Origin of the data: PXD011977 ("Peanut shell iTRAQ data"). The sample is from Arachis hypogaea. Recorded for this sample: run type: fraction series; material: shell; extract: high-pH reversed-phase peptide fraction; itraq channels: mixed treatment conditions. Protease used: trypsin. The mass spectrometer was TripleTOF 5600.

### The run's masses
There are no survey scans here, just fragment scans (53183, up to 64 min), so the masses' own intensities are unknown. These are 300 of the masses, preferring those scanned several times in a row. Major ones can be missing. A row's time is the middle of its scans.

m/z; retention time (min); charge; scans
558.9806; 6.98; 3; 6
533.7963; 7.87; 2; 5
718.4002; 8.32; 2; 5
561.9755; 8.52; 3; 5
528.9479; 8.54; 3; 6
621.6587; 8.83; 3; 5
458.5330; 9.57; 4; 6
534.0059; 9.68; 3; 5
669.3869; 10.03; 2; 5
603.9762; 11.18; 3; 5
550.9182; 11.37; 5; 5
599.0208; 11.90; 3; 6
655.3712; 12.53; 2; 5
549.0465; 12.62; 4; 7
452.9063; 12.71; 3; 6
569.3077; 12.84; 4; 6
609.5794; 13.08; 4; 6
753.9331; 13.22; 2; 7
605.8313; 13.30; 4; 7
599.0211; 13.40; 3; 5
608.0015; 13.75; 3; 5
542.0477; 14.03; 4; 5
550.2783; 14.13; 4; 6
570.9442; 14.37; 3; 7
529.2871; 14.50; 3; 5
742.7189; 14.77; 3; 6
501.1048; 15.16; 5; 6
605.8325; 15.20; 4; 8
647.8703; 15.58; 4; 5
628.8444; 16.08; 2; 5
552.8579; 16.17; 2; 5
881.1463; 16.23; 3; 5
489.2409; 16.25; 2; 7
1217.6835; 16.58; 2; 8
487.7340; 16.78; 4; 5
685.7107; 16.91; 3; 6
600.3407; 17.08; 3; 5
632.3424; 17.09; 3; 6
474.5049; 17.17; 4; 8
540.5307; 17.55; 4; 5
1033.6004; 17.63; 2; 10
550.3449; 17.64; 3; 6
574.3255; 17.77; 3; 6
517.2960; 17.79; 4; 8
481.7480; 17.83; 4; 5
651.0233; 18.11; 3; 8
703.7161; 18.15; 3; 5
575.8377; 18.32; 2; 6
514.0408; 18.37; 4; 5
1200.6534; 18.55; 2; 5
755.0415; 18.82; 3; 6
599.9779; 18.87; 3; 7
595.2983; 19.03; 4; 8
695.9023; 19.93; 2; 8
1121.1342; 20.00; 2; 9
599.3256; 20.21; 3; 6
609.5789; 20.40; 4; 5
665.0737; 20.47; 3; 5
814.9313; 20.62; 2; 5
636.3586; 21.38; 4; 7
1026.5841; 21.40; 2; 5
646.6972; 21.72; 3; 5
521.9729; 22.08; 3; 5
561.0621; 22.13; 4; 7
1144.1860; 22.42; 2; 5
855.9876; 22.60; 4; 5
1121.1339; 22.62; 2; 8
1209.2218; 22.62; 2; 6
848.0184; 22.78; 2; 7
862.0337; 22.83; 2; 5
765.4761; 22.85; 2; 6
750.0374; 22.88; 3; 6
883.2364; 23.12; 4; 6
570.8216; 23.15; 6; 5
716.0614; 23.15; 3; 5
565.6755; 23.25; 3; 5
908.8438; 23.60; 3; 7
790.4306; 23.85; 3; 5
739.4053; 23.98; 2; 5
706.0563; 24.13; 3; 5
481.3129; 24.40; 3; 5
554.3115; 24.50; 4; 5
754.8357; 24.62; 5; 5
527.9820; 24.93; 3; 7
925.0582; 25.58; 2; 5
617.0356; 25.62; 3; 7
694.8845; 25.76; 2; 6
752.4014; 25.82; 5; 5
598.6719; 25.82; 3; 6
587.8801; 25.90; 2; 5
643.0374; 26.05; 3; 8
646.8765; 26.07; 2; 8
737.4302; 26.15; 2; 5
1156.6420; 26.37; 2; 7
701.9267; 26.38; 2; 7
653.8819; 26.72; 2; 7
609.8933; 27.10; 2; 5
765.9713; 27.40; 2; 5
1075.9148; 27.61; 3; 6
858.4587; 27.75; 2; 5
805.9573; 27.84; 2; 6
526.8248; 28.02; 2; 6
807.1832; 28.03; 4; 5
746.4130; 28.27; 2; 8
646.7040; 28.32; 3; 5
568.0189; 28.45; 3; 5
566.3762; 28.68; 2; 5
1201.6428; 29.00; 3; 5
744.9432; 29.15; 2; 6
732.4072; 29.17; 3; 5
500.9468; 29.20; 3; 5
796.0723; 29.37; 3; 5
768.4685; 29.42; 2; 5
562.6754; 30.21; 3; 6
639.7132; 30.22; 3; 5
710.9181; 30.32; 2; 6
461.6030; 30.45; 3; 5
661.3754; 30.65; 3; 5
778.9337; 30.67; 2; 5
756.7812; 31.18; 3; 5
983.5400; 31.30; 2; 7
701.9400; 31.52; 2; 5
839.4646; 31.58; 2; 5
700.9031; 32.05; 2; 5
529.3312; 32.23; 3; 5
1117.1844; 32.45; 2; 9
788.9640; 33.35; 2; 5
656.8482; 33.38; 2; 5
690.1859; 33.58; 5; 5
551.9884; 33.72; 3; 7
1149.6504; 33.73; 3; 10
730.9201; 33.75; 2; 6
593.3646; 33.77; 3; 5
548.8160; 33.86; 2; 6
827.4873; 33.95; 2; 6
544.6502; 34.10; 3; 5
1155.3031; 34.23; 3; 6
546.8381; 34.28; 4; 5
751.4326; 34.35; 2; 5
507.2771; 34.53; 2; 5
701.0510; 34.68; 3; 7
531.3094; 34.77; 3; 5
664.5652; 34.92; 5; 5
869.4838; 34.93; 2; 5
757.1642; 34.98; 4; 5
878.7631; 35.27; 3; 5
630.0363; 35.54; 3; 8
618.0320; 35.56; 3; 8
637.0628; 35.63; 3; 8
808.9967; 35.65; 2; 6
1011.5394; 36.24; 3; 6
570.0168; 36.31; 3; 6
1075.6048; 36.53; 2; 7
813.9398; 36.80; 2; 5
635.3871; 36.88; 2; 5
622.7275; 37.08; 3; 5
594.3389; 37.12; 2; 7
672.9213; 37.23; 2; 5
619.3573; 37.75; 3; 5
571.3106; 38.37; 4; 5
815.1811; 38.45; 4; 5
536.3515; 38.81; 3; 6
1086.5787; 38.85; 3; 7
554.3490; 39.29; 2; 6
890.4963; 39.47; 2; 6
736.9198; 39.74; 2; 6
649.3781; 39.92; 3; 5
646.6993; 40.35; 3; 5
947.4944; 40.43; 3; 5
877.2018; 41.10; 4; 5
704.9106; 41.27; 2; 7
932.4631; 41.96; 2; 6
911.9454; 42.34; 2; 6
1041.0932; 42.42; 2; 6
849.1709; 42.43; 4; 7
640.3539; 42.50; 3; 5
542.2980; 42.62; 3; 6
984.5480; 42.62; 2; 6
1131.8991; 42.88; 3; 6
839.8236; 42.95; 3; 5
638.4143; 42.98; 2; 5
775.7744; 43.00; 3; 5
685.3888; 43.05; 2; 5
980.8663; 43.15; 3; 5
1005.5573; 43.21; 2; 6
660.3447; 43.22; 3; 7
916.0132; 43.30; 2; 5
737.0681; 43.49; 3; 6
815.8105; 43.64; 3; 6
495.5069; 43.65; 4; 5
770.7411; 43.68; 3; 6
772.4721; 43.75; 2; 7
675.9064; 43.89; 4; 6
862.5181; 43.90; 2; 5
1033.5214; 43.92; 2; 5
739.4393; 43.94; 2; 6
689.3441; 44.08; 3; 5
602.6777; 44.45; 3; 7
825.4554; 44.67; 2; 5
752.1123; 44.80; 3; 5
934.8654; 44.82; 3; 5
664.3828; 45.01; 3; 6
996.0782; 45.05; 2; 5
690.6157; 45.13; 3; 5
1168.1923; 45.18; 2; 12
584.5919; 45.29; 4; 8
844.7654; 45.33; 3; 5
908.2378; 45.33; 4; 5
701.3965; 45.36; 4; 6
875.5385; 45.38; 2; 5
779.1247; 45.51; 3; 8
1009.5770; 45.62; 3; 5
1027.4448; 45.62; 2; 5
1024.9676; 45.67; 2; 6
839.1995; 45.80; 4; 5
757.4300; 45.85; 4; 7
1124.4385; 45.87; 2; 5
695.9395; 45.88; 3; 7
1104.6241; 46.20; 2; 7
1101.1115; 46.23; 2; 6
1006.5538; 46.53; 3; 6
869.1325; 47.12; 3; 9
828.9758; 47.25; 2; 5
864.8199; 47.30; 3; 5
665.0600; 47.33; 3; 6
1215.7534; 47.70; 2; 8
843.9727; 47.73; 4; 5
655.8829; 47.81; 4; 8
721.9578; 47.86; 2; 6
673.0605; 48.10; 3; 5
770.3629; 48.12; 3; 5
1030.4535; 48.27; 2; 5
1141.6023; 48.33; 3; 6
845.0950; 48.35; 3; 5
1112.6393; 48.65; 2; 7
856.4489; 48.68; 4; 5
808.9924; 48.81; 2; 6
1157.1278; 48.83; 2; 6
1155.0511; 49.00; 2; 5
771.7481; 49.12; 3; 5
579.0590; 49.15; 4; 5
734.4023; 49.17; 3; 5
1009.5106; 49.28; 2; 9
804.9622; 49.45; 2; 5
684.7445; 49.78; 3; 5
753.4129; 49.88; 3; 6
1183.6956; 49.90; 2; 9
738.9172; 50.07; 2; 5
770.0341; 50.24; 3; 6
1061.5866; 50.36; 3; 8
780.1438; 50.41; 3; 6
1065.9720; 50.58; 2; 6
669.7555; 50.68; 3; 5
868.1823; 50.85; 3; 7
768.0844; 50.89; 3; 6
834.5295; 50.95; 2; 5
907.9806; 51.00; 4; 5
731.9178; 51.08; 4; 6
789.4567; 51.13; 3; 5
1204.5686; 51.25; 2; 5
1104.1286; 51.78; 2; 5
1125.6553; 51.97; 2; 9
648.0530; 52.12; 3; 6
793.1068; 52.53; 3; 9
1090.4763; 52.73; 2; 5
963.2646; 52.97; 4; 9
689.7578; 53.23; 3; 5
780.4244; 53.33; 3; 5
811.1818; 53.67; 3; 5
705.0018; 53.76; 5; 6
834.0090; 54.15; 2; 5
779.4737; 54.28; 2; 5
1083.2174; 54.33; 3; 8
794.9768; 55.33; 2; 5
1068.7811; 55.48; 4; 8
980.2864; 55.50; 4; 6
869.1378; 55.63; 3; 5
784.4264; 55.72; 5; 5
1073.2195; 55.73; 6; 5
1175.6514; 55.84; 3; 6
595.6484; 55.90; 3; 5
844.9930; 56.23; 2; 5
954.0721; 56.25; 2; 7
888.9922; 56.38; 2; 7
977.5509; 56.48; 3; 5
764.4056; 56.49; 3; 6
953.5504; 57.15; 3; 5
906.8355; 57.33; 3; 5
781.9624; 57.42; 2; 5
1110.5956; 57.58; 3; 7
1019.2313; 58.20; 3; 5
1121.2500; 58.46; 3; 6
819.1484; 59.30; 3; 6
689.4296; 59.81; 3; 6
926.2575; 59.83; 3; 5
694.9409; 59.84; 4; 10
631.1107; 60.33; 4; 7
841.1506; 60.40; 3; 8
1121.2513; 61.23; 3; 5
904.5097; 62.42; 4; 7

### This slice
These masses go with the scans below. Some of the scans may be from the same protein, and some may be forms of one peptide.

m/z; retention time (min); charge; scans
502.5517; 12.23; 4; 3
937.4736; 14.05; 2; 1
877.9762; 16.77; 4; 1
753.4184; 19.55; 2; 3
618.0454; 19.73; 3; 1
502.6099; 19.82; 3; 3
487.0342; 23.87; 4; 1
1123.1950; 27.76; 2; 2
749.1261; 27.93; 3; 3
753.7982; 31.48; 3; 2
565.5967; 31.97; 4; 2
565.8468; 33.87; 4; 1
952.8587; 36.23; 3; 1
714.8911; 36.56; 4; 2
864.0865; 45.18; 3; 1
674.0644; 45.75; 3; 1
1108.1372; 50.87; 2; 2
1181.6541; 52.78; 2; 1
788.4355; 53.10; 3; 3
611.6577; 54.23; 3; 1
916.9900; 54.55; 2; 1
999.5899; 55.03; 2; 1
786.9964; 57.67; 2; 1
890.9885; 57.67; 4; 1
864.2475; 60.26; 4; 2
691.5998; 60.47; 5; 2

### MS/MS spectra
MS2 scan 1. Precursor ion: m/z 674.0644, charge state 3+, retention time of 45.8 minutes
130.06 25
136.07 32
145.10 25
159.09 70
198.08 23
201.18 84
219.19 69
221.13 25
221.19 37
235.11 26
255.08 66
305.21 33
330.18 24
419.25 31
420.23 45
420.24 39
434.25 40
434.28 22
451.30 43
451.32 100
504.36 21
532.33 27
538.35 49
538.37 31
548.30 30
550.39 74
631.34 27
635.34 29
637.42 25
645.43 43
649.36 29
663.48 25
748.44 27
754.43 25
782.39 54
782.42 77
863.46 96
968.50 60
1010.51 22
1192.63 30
Annotation:
  451.32 y1
  550.39 y2
  663.48 y3
  420.24 b1
  548.30 b2
  649.36 b3
  863.46 b5
  1010.51 b6
  631.34 b3-H2O
  1192.63 b8-H2O
Matches:
1) (itraq8)-DQTVDFVTFLVK(itraq8) 99%

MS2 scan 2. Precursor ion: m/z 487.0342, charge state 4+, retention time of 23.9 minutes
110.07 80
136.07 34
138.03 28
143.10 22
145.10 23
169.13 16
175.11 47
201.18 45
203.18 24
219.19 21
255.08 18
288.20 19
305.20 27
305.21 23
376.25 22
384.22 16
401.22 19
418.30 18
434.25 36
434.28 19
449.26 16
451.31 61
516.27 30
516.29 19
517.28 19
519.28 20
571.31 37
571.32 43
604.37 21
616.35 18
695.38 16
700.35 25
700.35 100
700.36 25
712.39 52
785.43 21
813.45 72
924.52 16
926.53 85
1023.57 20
Annotation:
  516.27 y4
  712.39 y6
  434.25 b1
  571.31 b2
  700.35 b3
  813.45 b4
  926.53 b5
  1023.57 b6
Matches:
1) (itraq8)-EHEILPPLPVGFHR 99%

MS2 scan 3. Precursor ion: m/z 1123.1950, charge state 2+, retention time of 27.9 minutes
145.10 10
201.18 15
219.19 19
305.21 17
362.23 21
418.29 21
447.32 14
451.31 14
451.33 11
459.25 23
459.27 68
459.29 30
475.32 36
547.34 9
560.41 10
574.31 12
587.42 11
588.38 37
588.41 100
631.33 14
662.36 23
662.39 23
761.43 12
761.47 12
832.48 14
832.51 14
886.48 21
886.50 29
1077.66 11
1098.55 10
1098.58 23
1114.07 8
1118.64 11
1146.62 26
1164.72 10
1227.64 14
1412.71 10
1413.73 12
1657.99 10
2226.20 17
Annotation:
  451.31 y1
  362.23 b1
  475.32 b2
  588.41 b3
  1146.62 y7-H2O
  574.31 y7-NH3 2+
  447.32 a2
  560.41 a3
Matches:
1) (itraq8)-GLLPPTVVSQQLQEK(itraq8) 90%

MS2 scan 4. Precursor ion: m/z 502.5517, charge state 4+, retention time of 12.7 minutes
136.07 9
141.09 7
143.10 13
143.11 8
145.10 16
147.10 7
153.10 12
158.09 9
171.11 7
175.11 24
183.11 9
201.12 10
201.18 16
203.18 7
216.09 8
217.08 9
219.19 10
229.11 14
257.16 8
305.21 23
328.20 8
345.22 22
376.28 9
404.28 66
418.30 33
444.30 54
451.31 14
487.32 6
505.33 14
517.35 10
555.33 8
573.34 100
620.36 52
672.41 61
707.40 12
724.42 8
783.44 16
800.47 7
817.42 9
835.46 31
Annotation:
  451.31 y1
  418.30 b1
Matches:
1) (itraq8)-LVAEEDYK(itraq8)K(itraq8) 90%

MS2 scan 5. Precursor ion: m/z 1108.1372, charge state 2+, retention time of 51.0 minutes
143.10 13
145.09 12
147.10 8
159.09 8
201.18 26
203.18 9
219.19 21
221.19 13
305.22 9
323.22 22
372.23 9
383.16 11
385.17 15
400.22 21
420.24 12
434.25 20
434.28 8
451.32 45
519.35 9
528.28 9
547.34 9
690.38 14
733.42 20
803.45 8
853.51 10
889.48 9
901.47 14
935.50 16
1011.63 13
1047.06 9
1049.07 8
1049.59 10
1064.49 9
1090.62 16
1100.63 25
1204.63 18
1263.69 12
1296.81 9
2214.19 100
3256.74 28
Annotation:
  451.32 y1
  1011.63 y6
  547.34 b2
  733.42 b4
  1204.63 b8
  901.47 b5-H2O
  519.35 a2
  159.09 W immonium
Matches:
1) (itraq8)-ELGEWGLDNFLSVK(itraq8) 90%

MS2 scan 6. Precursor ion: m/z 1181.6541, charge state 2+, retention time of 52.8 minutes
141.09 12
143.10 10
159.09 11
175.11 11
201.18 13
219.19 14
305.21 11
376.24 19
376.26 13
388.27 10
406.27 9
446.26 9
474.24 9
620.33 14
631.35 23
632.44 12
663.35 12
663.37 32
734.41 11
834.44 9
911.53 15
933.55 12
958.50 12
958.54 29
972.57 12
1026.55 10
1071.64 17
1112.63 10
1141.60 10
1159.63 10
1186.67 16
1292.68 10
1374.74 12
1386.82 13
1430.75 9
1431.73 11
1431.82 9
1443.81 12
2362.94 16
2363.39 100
Annotation:
  631.35 y6
  958.50 y18 2+
  663.35 b4
  159.09 W immonium
Matches:
1) (itraq8)-AATDAWGTVDVLINNAGITR 60%

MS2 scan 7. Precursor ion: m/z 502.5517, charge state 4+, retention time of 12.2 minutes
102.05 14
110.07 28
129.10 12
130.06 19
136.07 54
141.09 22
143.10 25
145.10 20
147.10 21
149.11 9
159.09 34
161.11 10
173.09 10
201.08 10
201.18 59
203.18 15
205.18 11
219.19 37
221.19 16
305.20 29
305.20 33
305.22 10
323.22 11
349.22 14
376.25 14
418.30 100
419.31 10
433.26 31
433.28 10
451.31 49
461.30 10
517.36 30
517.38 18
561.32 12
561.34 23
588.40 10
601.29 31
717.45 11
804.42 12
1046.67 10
Annotation:
  451.31 y1
  1046.67 y3
  418.30 b1
  517.36 b2
  588.40 b3
  717.45 b4
Matches:
1) (itraq8)-LVAEEDYK(itraq8)K(itraq8) 99%

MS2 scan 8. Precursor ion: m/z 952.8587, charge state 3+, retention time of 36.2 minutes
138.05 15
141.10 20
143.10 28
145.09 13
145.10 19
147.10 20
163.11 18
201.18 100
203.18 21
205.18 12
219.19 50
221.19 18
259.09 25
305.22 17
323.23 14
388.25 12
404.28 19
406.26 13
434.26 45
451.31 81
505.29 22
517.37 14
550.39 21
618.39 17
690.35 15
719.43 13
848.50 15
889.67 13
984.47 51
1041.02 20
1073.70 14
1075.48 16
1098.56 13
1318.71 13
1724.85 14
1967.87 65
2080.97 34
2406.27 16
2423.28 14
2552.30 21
Annotation:
  451.31 y1
  550.39 y2
  2423.28 y19
  434.26 b1
  505.29 b2
  719.43 b4
  690.35 b9 2+
  1967.87 b15
  2080.97 b16
  2406.27 y19-NH3
  406.26 a1
  305.22 tag ion
Matches:
1) (itraq8)-EALTEMREDESEGADILLVK(itraq8) 90%

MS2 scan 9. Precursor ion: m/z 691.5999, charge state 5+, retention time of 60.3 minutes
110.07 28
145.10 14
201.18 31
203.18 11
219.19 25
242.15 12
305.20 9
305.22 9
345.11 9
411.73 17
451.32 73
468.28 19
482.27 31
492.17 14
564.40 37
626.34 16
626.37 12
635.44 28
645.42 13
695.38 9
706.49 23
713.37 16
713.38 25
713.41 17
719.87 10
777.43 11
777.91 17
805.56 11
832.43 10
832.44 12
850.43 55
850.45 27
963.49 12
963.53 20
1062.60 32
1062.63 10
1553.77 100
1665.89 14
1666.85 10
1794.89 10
Annotation:
  451.32 y1
  564.40 y2
  635.44 y3
  468.28 b1
  626.34 b3
  713.38 b4
  850.43 b5
  963.53 b6
  482.27 b6 2+
  1062.60 b7
  719.87 b10 2+
  1553.77 b11
  1666.85 b12
  1794.89 b13
  832.43 b5-H2O
  345.11 internal-NDD
  492.17 internal-FNDD
Matches:
1) (itraq8)-YGTSHLVFNDDIQGTASVVLAGVVAALK(itraq8) 90%

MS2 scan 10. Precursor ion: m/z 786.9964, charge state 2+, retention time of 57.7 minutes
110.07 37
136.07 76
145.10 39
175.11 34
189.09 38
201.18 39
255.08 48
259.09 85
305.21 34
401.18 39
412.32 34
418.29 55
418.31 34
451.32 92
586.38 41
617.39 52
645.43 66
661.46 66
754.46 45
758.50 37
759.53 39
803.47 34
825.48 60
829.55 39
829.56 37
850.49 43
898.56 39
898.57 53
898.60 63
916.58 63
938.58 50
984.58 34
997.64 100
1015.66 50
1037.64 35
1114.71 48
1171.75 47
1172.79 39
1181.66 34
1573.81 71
Annotation:
  418.29 b1
  645.43 b3
  758.50 b4
  829.55 b5
  916.58 b6
  1015.66 b7
  1114.71 b8
  1171.75 b9
  898.56 b6-H2O
  997.64 b7-H2O
  305.21 tag ion
Matches:
1) (itraq8)-IINIASVVGLVGN 98%

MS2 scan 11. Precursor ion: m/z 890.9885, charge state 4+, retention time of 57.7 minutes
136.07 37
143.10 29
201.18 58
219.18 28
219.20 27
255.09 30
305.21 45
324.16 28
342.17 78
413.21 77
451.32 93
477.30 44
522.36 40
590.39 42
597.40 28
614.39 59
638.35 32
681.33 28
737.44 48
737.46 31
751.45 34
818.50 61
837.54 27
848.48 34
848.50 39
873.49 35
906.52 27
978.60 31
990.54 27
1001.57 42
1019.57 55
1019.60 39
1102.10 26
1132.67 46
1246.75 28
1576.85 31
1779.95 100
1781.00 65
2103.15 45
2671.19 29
Annotation:
  451.32 y1
  614.39 y2
  751.45 y3
  848.50 y4
  477.30 b2
  590.39 b3
  818.50 b5
  1019.57 b7
  1132.67 b8
  1001.57 b7-H2O
Matches:
1) (itraq8)-ATILDSNLNIVANELVHFDSELPHYK(itraq8) 90%

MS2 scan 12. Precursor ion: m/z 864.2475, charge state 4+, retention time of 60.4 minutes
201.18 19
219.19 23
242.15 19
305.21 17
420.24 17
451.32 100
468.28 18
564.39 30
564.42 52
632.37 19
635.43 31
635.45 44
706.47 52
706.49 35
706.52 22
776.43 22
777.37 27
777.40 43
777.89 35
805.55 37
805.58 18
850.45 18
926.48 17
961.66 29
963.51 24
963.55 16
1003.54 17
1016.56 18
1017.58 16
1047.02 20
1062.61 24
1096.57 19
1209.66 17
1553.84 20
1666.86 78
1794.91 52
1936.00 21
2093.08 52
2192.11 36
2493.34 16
Same neutral mass as scan 9, in a different charge state and at about the same time. Shared peaks include that scan's b1, b6, b7, b12, b13, y1, y2 and y3.
Annotation:
  451.32 y1
  564.39 y2
  635.43 y3
  706.47 y4
  805.55 y5
  468.28 b1
  963.51 b6
  1062.61 b7
  1209.66 b8
  777.37 b11 2+
  1666.86 b12
  1794.91 b13
  2493.34 b21
  1047.02 b17-H2O 2+
  2192.11 b18-H2O
  1096.57 b18-H2O 2+
  242.15 internal-IQ
Matches:
1) (itraq8)-YGTSHLVFNDDIQGTASVVLAGVVAALK(itraq8) 90%

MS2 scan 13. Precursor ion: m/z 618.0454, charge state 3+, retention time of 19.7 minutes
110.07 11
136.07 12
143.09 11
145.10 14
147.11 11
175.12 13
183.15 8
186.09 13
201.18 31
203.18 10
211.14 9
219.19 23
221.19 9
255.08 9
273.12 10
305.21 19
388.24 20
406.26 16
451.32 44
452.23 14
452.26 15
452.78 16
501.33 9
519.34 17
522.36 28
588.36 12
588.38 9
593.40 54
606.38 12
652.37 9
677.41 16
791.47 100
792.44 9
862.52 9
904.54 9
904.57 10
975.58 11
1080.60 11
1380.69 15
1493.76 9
Annotation:
  451.32 y1
  522.36 y2
  593.40 y3
  588.36 y9 2+
  406.26 b1
  519.34 b2
  606.38 b3
  677.41 b4
  791.47 b5
  904.54 b6
  975.58 b7
  501.33 b2-H2O
  273.12 internal-SAN
Matches:
1) (itraq8)-TISANIAANVAAK(itraq8) 99%

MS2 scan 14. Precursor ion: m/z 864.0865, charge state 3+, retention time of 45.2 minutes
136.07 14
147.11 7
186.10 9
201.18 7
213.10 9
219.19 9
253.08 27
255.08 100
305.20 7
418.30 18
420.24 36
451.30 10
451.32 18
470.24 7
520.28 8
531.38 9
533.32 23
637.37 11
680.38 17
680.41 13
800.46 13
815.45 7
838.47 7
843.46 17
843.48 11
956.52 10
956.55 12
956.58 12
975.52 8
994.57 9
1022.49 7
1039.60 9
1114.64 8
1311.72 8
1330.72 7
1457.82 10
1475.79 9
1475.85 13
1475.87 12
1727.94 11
Annotation: -
Matches: unassigned

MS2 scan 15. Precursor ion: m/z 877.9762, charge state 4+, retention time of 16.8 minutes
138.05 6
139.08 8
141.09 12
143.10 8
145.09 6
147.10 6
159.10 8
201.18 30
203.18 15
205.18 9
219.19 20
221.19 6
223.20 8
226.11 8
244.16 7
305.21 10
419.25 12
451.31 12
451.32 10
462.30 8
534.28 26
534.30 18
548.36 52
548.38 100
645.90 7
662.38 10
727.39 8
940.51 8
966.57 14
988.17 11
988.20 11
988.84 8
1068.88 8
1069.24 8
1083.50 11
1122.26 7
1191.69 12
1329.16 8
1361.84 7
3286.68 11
Annotation:
  451.32 y1
  548.38 y2
  940.51 y5
  419.25 b1
  534.28 b2
  966.57 b3
  1191.69 b5
Matches:
1) (itraq8)-NDK(itraq8)PQVASESVDREYLEYNDPK(itraq8) 90%

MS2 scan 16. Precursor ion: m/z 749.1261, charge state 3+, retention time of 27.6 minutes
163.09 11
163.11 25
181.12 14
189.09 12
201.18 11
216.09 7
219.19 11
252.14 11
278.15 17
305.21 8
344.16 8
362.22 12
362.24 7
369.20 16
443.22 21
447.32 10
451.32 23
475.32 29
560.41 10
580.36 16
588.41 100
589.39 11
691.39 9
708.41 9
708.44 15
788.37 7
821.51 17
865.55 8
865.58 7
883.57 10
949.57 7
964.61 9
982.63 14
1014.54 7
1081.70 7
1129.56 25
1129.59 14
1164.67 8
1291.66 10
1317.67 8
Same neutral mass as scan 3, in a different charge state and at about the same time. The peaks in common include scan 3's b2, b3 and y1.
Annotation:
  451.32 y1
  580.36 y2
  708.41 y3
  821.51 y4
  949.57 y5
  1164.67 y7
  362.24 b1
  475.32 b2
  588.41 b3
  883.57 b6
  982.63 b7
  1081.70 b8
  691.39 y3-NH3
  865.55 b6-H2O
  964.61 b7-H2O
  447.32 a2
  560.41 a3
  344.16 internal-SQQ
Matches:
1) (itraq8)-GLLPPTVVSQQLQEK(itraq8) 99%

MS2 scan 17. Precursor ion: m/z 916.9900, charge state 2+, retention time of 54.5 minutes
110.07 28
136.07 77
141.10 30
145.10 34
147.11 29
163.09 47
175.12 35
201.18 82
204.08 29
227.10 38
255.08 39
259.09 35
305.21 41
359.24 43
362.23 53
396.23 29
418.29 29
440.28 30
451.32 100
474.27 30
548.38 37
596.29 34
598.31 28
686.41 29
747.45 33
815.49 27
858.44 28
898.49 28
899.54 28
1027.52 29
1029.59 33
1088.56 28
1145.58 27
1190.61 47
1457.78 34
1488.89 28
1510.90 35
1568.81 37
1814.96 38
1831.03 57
Annotation:
  898.49 b5
  1027.52 b6
  1190.61 b7
  1568.81 b10
  858.44 b11 2+
  1145.58 y9-H2O
  440.28 a1
  136.07 Y immonium
Matches:
1) (itraq8)-YTTVEEYLHQFV 90%

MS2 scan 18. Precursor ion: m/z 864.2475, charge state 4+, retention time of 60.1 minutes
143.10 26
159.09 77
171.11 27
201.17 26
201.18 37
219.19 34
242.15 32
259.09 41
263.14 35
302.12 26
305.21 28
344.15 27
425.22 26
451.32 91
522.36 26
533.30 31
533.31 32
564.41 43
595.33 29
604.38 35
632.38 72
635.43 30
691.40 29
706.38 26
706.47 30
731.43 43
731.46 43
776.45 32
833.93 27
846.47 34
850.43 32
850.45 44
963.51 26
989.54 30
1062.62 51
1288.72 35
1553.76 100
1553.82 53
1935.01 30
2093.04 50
The same precursor as scan 12 and at about the same time. Recurring here: scan 12's b6, y1, y3 and y4.
Annotation:
  451.32 y1
  564.41 y2
  635.43 y3
  706.47 y4
  850.43 b5
  963.51 b6
  1553.76 b11
  833.93 b12 2+
  2093.04 b17-H2O
  242.15 internal-LAG
Matches:
1) (itraq8)-YGTSHLVFNDDIQGTASVVLAGVVAALK(itraq8) 90%

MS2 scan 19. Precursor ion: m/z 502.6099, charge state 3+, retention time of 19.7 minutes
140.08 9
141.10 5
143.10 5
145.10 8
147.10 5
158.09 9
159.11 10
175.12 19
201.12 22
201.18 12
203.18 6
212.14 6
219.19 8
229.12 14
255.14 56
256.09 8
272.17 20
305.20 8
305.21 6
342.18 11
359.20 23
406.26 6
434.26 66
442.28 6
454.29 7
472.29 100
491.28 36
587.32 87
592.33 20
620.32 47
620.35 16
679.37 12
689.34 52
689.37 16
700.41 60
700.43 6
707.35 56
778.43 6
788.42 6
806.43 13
Annotation:
  272.17 y2
  359.20 y3
  472.29 y4
  587.32 y5
  700.41 y6
  434.26 b1
  491.28 b2
  620.32 b3
  707.35 b4
  806.43 b5
  255.14 y2-NH3
  342.18 y3-NH3
  454.29 y4-H2O
  689.34 b4-H2O
  788.42 b5-H2O
  406.26 a1
  592.33 a3
  778.43 a5
Matches:
1) (itraq8)-EGESVLDLSPR 99%

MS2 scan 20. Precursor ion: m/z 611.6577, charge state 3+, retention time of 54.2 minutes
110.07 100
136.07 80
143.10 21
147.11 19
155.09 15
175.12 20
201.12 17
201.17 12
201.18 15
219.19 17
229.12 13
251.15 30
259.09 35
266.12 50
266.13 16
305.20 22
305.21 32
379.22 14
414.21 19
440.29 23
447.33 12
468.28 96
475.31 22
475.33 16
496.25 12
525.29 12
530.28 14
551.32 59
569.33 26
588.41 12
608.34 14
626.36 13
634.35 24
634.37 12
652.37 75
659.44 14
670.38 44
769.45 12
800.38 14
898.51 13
Annotation:
  530.28 y4
  468.28 b1
  569.33 b2
  670.38 b3
  769.45 b4
  898.51 b5
  551.32 b2-H2O
  652.37 b3-H2O
  440.29 a1
Matches:
1) (itraq8)-YTTVEEYLHQFV 90%

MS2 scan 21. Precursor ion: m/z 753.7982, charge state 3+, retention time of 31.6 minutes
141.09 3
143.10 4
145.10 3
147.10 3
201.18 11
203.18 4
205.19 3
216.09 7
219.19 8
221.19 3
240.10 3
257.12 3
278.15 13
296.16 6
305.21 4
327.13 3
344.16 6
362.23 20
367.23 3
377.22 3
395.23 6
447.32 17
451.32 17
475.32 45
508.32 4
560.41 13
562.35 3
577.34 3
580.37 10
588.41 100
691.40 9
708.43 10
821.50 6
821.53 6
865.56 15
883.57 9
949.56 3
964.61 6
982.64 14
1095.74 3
Annotation:
  451.32 y1
  580.37 y2
  708.43 y3
  821.50 y4
  949.56 y5
  362.23 b1
  475.32 b2
  588.41 b3
  883.57 b6
  982.64 b7
  562.35 y2-H2O
  691.40 y3-NH3
  865.56 b6-H2O
  964.61 b7-H2O
  447.32 a2
  560.41 a3
  344.16 internal-SQQ
  395.23 internal-PPTV
  508.32 internal-PPTVI
Matches:
1) (itraq8)-GLLPPTVISQQLQEK(itraq8) 99%

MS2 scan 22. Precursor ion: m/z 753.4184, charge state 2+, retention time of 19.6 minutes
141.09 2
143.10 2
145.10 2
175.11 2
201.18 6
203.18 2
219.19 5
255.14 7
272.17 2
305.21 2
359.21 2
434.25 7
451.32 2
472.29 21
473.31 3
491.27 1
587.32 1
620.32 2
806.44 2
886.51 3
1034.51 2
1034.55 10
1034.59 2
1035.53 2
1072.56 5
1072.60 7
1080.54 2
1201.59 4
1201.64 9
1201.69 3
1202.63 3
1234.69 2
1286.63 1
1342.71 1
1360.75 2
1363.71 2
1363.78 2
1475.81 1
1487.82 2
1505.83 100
The same neutral mass as scan 19, at another charge and at about the same time. The peaks in common include that scan's b1, b2, b3, b5, y2, y3, y4 and y5.
Annotation:
  272.17 y2
  359.21 y3
  472.29 y4
  587.32 y5
  886.51 y8
  1072.56 y10
  434.25 b1
  491.27 b2
  620.32 b3
  806.44 b5
  1034.55 b7
  255.14 y2-NH3
  1505.83 precursor
Matches:
1) (itraq8)-EGESVLDLSPR 99%

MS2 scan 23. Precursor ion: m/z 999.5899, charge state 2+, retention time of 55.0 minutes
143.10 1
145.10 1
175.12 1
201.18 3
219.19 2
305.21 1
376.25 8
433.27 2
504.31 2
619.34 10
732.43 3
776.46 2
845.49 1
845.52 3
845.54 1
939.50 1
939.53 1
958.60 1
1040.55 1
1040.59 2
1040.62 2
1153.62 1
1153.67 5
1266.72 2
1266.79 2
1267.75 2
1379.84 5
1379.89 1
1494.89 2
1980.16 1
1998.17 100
Annotation:
  175.12 y1
  776.46 y7
  939.50 y8
  1040.55 y9
  1153.62 y10
  1266.72 y11
  376.25 b1
  433.27 b2
  504.31 b3
  619.34 b4
  732.43 b5
  845.52 b6
  958.60 b7
Matches:
1) (itraq8)-AGADIILTYFALQAAR 99%

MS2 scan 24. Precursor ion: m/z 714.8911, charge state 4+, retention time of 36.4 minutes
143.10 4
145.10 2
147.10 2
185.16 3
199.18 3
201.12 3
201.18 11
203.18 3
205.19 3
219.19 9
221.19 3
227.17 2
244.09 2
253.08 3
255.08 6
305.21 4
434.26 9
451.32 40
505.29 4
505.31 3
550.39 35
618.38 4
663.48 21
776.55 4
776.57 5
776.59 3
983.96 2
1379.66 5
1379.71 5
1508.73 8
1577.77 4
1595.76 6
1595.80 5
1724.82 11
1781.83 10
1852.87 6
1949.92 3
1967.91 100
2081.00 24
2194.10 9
Same neutral mass as scan 8, in a different charge state and at about the same time. Recurring here: scan 8's b1, b2, b15, b16, y1 and y2.
Annotation:
  451.32 y1
  550.39 y2
  663.48 y3
  776.55 y4
  434.26 b1
  505.29 b2
  618.38 b3
  1379.66 b9
  1508.73 b10
  1595.76 b11
  1724.82 b12
  1781.83 b13
  1852.87 b14
  1967.91 b15
  2081.00 b16
  2194.10 b17
  1577.77 b11-H2O
  1949.92 b15-H2O
Matches:
1) (itraq8)-EALTEMREDESEGADILLVK(itraq8) 99%

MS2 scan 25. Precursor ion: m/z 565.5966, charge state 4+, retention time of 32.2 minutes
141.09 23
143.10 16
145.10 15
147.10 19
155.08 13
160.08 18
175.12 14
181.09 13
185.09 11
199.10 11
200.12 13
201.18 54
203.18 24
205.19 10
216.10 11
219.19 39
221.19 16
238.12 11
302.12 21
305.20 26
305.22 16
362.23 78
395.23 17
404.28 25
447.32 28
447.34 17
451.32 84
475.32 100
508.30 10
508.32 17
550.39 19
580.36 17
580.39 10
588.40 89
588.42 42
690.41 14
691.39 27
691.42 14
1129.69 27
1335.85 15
The same neutral mass as scan 21, in a different charge state. The peaks in common include that scan's b1, b2, b3, y1 and y2.
Annotation:
  451.32 y1
  580.36 y2
  362.23 b1
  475.32 b2
  588.40 b3
  690.41 y3-H2O
  691.39 y3-NH3
  447.32 a2
  216.10 internal-SQ
Matches:
1) (itraq8)-GLLPPTVISQQLQEK(itraq8) 90%

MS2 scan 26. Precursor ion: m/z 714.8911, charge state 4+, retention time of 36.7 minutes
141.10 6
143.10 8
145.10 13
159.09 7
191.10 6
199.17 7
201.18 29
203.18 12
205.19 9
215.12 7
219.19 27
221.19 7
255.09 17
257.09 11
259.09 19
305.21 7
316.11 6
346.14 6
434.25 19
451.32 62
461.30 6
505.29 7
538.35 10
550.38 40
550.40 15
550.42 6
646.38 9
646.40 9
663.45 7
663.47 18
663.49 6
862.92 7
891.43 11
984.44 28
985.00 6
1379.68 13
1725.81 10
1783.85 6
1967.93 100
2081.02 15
Same precursor as scan 24 and at about the same time. The peaks in common include scan 24's b1, b2, b9, y1, y2 and y3.
Annotation:
  451.32 y1
  550.38 y2
  663.47 y3
  538.35 y7 2+
  434.25 b1
  505.29 b2
  1379.68 b9
  984.44 b15 2+
Matches:
1) (itraq8)-EALTEMREDESEGADILLVK(itraq8) 90%

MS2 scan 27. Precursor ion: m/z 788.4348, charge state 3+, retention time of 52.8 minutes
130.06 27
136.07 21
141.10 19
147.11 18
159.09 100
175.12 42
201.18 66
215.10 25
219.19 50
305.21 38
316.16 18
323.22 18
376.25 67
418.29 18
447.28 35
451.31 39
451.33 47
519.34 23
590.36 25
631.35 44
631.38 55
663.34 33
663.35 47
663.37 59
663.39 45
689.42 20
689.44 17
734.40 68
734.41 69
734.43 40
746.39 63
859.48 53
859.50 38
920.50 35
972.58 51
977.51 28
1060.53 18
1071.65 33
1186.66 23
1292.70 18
Annotation:
  175.12 y1
  631.35 y6
  746.39 y7
  859.48 y8
  1186.66 y11
  663.34 y19 3+
  376.25 b1
  447.28 b2
  663.35 b4
  734.40 b5
  977.51 b7
  1060.53 b8-H2O
  159.09 W immonium
  305.21 tag ion
Matches:
1) (itraq8)-AATDAWGTVDVLIN(deam)NAGITR 98%

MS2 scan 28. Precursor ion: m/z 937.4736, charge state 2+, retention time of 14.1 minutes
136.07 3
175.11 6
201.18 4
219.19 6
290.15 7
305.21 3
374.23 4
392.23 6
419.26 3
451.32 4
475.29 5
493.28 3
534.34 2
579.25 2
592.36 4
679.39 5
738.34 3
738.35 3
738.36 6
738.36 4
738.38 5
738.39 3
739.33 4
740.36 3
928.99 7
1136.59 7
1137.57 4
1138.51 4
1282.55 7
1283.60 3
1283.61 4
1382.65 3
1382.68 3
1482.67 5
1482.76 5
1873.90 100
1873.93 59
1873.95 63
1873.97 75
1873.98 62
Annotation:
  290.15 y2
  738.34 y6
  1138.51 y10
  1282.55 y12
  1482.67 y14
  592.36 b3
  679.39 b4
  1136.59 b9
  475.29 b2-H2O
  1873.90 precursor
Matches:
1) (itraq8)-STVSGGVEDVYGEDR 90%

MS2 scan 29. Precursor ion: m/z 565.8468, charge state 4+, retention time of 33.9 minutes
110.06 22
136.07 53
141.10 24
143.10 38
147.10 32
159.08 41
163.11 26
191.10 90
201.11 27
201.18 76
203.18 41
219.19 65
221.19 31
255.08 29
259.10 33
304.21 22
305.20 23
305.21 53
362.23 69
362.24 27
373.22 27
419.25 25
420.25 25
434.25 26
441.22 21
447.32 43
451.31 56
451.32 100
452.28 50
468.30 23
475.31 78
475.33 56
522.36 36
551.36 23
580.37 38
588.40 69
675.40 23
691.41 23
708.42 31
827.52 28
Annotation:
  451.32 y1
  580.37 y2
  708.42 y3
  362.23 b1
  475.31 b2
  588.40 b3
  447.32 a2
Matches:
1) (itraq8)-GLLPPTVISQQLQEK(itraq8) selected as M+1 45%
2) (itraq8)-GLLPPTVISQ(deam)QLQEK(itraq8) 10%
3) (itraq8)-GLLPPTVISQQ(deam)LQEK(itraq8) 10%

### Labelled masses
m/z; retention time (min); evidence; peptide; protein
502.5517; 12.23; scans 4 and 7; (itraq8)-LVAEEDYK(itraq8)K(itraq8); Malic enzyme (A0A445D2W2)
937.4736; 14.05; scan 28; (itraq8)-STVSGGVEDVYGEDR; Malic enzyme (A0A445D2W2)
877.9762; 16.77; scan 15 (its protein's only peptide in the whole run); (itraq8)-NDK(itraq8)PQVASESVDREYLEYNDPK(itraq8); Light-regulated protein (A0A445CTC5) (rests on one peptide)
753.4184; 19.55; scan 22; (itraq8)-EGESVLDLSPR; Malic enzyme (A0A445D2W2)
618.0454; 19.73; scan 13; (itraq8)-TISANIAANVAAK(itraq8); Malic enzyme (A0A445D2W2)
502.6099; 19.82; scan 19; (itraq8)-EGESVLDLSPR; Malic enzyme (A0A445D2W2)
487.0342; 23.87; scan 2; (itraq8)-EHEILPPLPVGFHR; Xylulose kinase (A0A445C8W8)
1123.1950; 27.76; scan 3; (itraq8)-GLLPPTVVSQQLQEK(itraq8); Malic enzyme (A0A445D2W2)
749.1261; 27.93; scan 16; (itraq8)-GLLPPTVVSQQLQEK(itraq8); Malic enzyme (A0A445D2W2)
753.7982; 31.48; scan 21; (itraq8)-GLLPPTVISQQLQEK(itraq8); a variant or close relative of Malic enzyme (A0A445D2W2)
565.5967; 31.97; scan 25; (itraq8)-GLLPPTVISQQLQEK(itraq8); a variant or close relative of Malic enzyme (A0A445D2W2)
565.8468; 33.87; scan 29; (itraq8)-GLLPPTVISQQLQEK(itraq8) selected as M+1 (only a guess); a variant or close relative of Malic enzyme (A0A445D2W2), if the peptide is right
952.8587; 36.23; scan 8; (itraq8)-EALTEMREDESEGADILLVK(itraq8); Delta-aminolevulinic acid dehydratase (A0A445CA05)
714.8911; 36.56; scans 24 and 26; (itraq8)-EALTEMREDESEGADILLVK(itraq8); Delta-aminolevulinic acid dehydratase (A0A445CA05)
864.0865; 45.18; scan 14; unlabelled; -
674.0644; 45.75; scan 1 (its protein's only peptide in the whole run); (itraq8)-DQTVDFVTFLVK(itraq8); Vacuolar membrane protease (A0A444XSU3) (rests on one peptide)
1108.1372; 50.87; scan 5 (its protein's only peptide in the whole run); (itraq8)-ELGEWGLDNFLSVK(itraq8); aminobutyraldehyde dehydrogenase (A0A444Z2N9) (rests on one peptide)
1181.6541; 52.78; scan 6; (itraq8)-AATDAWGTVDVLINNAGITR (uncertain); 3-oxoacyl-[acyl-carrier-protein] reductase (A0A445B9N4), if the peptide is right
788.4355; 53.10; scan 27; (itraq8)-AATDAWGTVDVLIN(deam)NAGITR; 3-oxoacyl-[acyl-carrier-protein] reductase (A0A445B9N4)
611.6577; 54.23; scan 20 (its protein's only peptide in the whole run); (itraq8)-YTTVEEYLHQFV; NmrA-like domain-containing protein (A0A445CBX6) (rests on one peptide)
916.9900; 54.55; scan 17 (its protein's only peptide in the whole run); (itraq8)-YTTVEEYLHQFV; NmrA-like domain-containing protein (A0A445CBX6) (rests on one peptide)
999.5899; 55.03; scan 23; (itraq8)-AGADIILTYFALQAAR; Delta-aminolevulinic acid dehydratase (A0A445CA05)
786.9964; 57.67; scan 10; (itraq8)-IINIASVVGLVGN; 3-oxoacyl-[acyl-carrier-protein] reductase (A0A445B9N4)
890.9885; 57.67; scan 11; (itraq8)-ATILDSNLNIVANELVHFDSELPHYK(itraq8); Xylulose kinase (A0A445C8W8)
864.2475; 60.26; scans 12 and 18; (itraq8)-YGTSHLVFNDDIQGTASVVLAGVVAALK(itraq8); Malic enzyme (A0A445D2W2)
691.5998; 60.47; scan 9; (itraq8)-YGTSHLVFNDDIQGTASVVLAGVVAALK(itraq8); Malic enzyme (A0A445D2W2)

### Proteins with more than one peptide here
- Scans 2 and 11: 2 peptides of Xylulose kinase (Ahy_A07g033302, A0A445C8W8). These scans cover residues 24-49 and 384-397 of its 559 residues.
- Scans 3, 4, 7, 9, 12, 13, 16, 18, 19, 21, 22, 25 and 28: 7 peptides of Malic enzyme (Ahy_A05g023259, A0A445D2W2) or of its close relatives. Scan 29 may belong here too.
- Scans 8, 23, 24 and 26: 2 peptides of Delta-aminolevulinic acid dehydratase (Ahy_A07g033747, A0A445CA05). These scans cover residues 343-362 and 419-434 of its 441 residues.
- Scans 10 and 27: 2 peptides of 3-oxoacyl-[acyl-carrier-protein] reductase (Ahy_A10g050549, A0A445B9N4). These scans cover residues 236-255 and 297-309 of its 759 residues. Scan 6 may belong here too.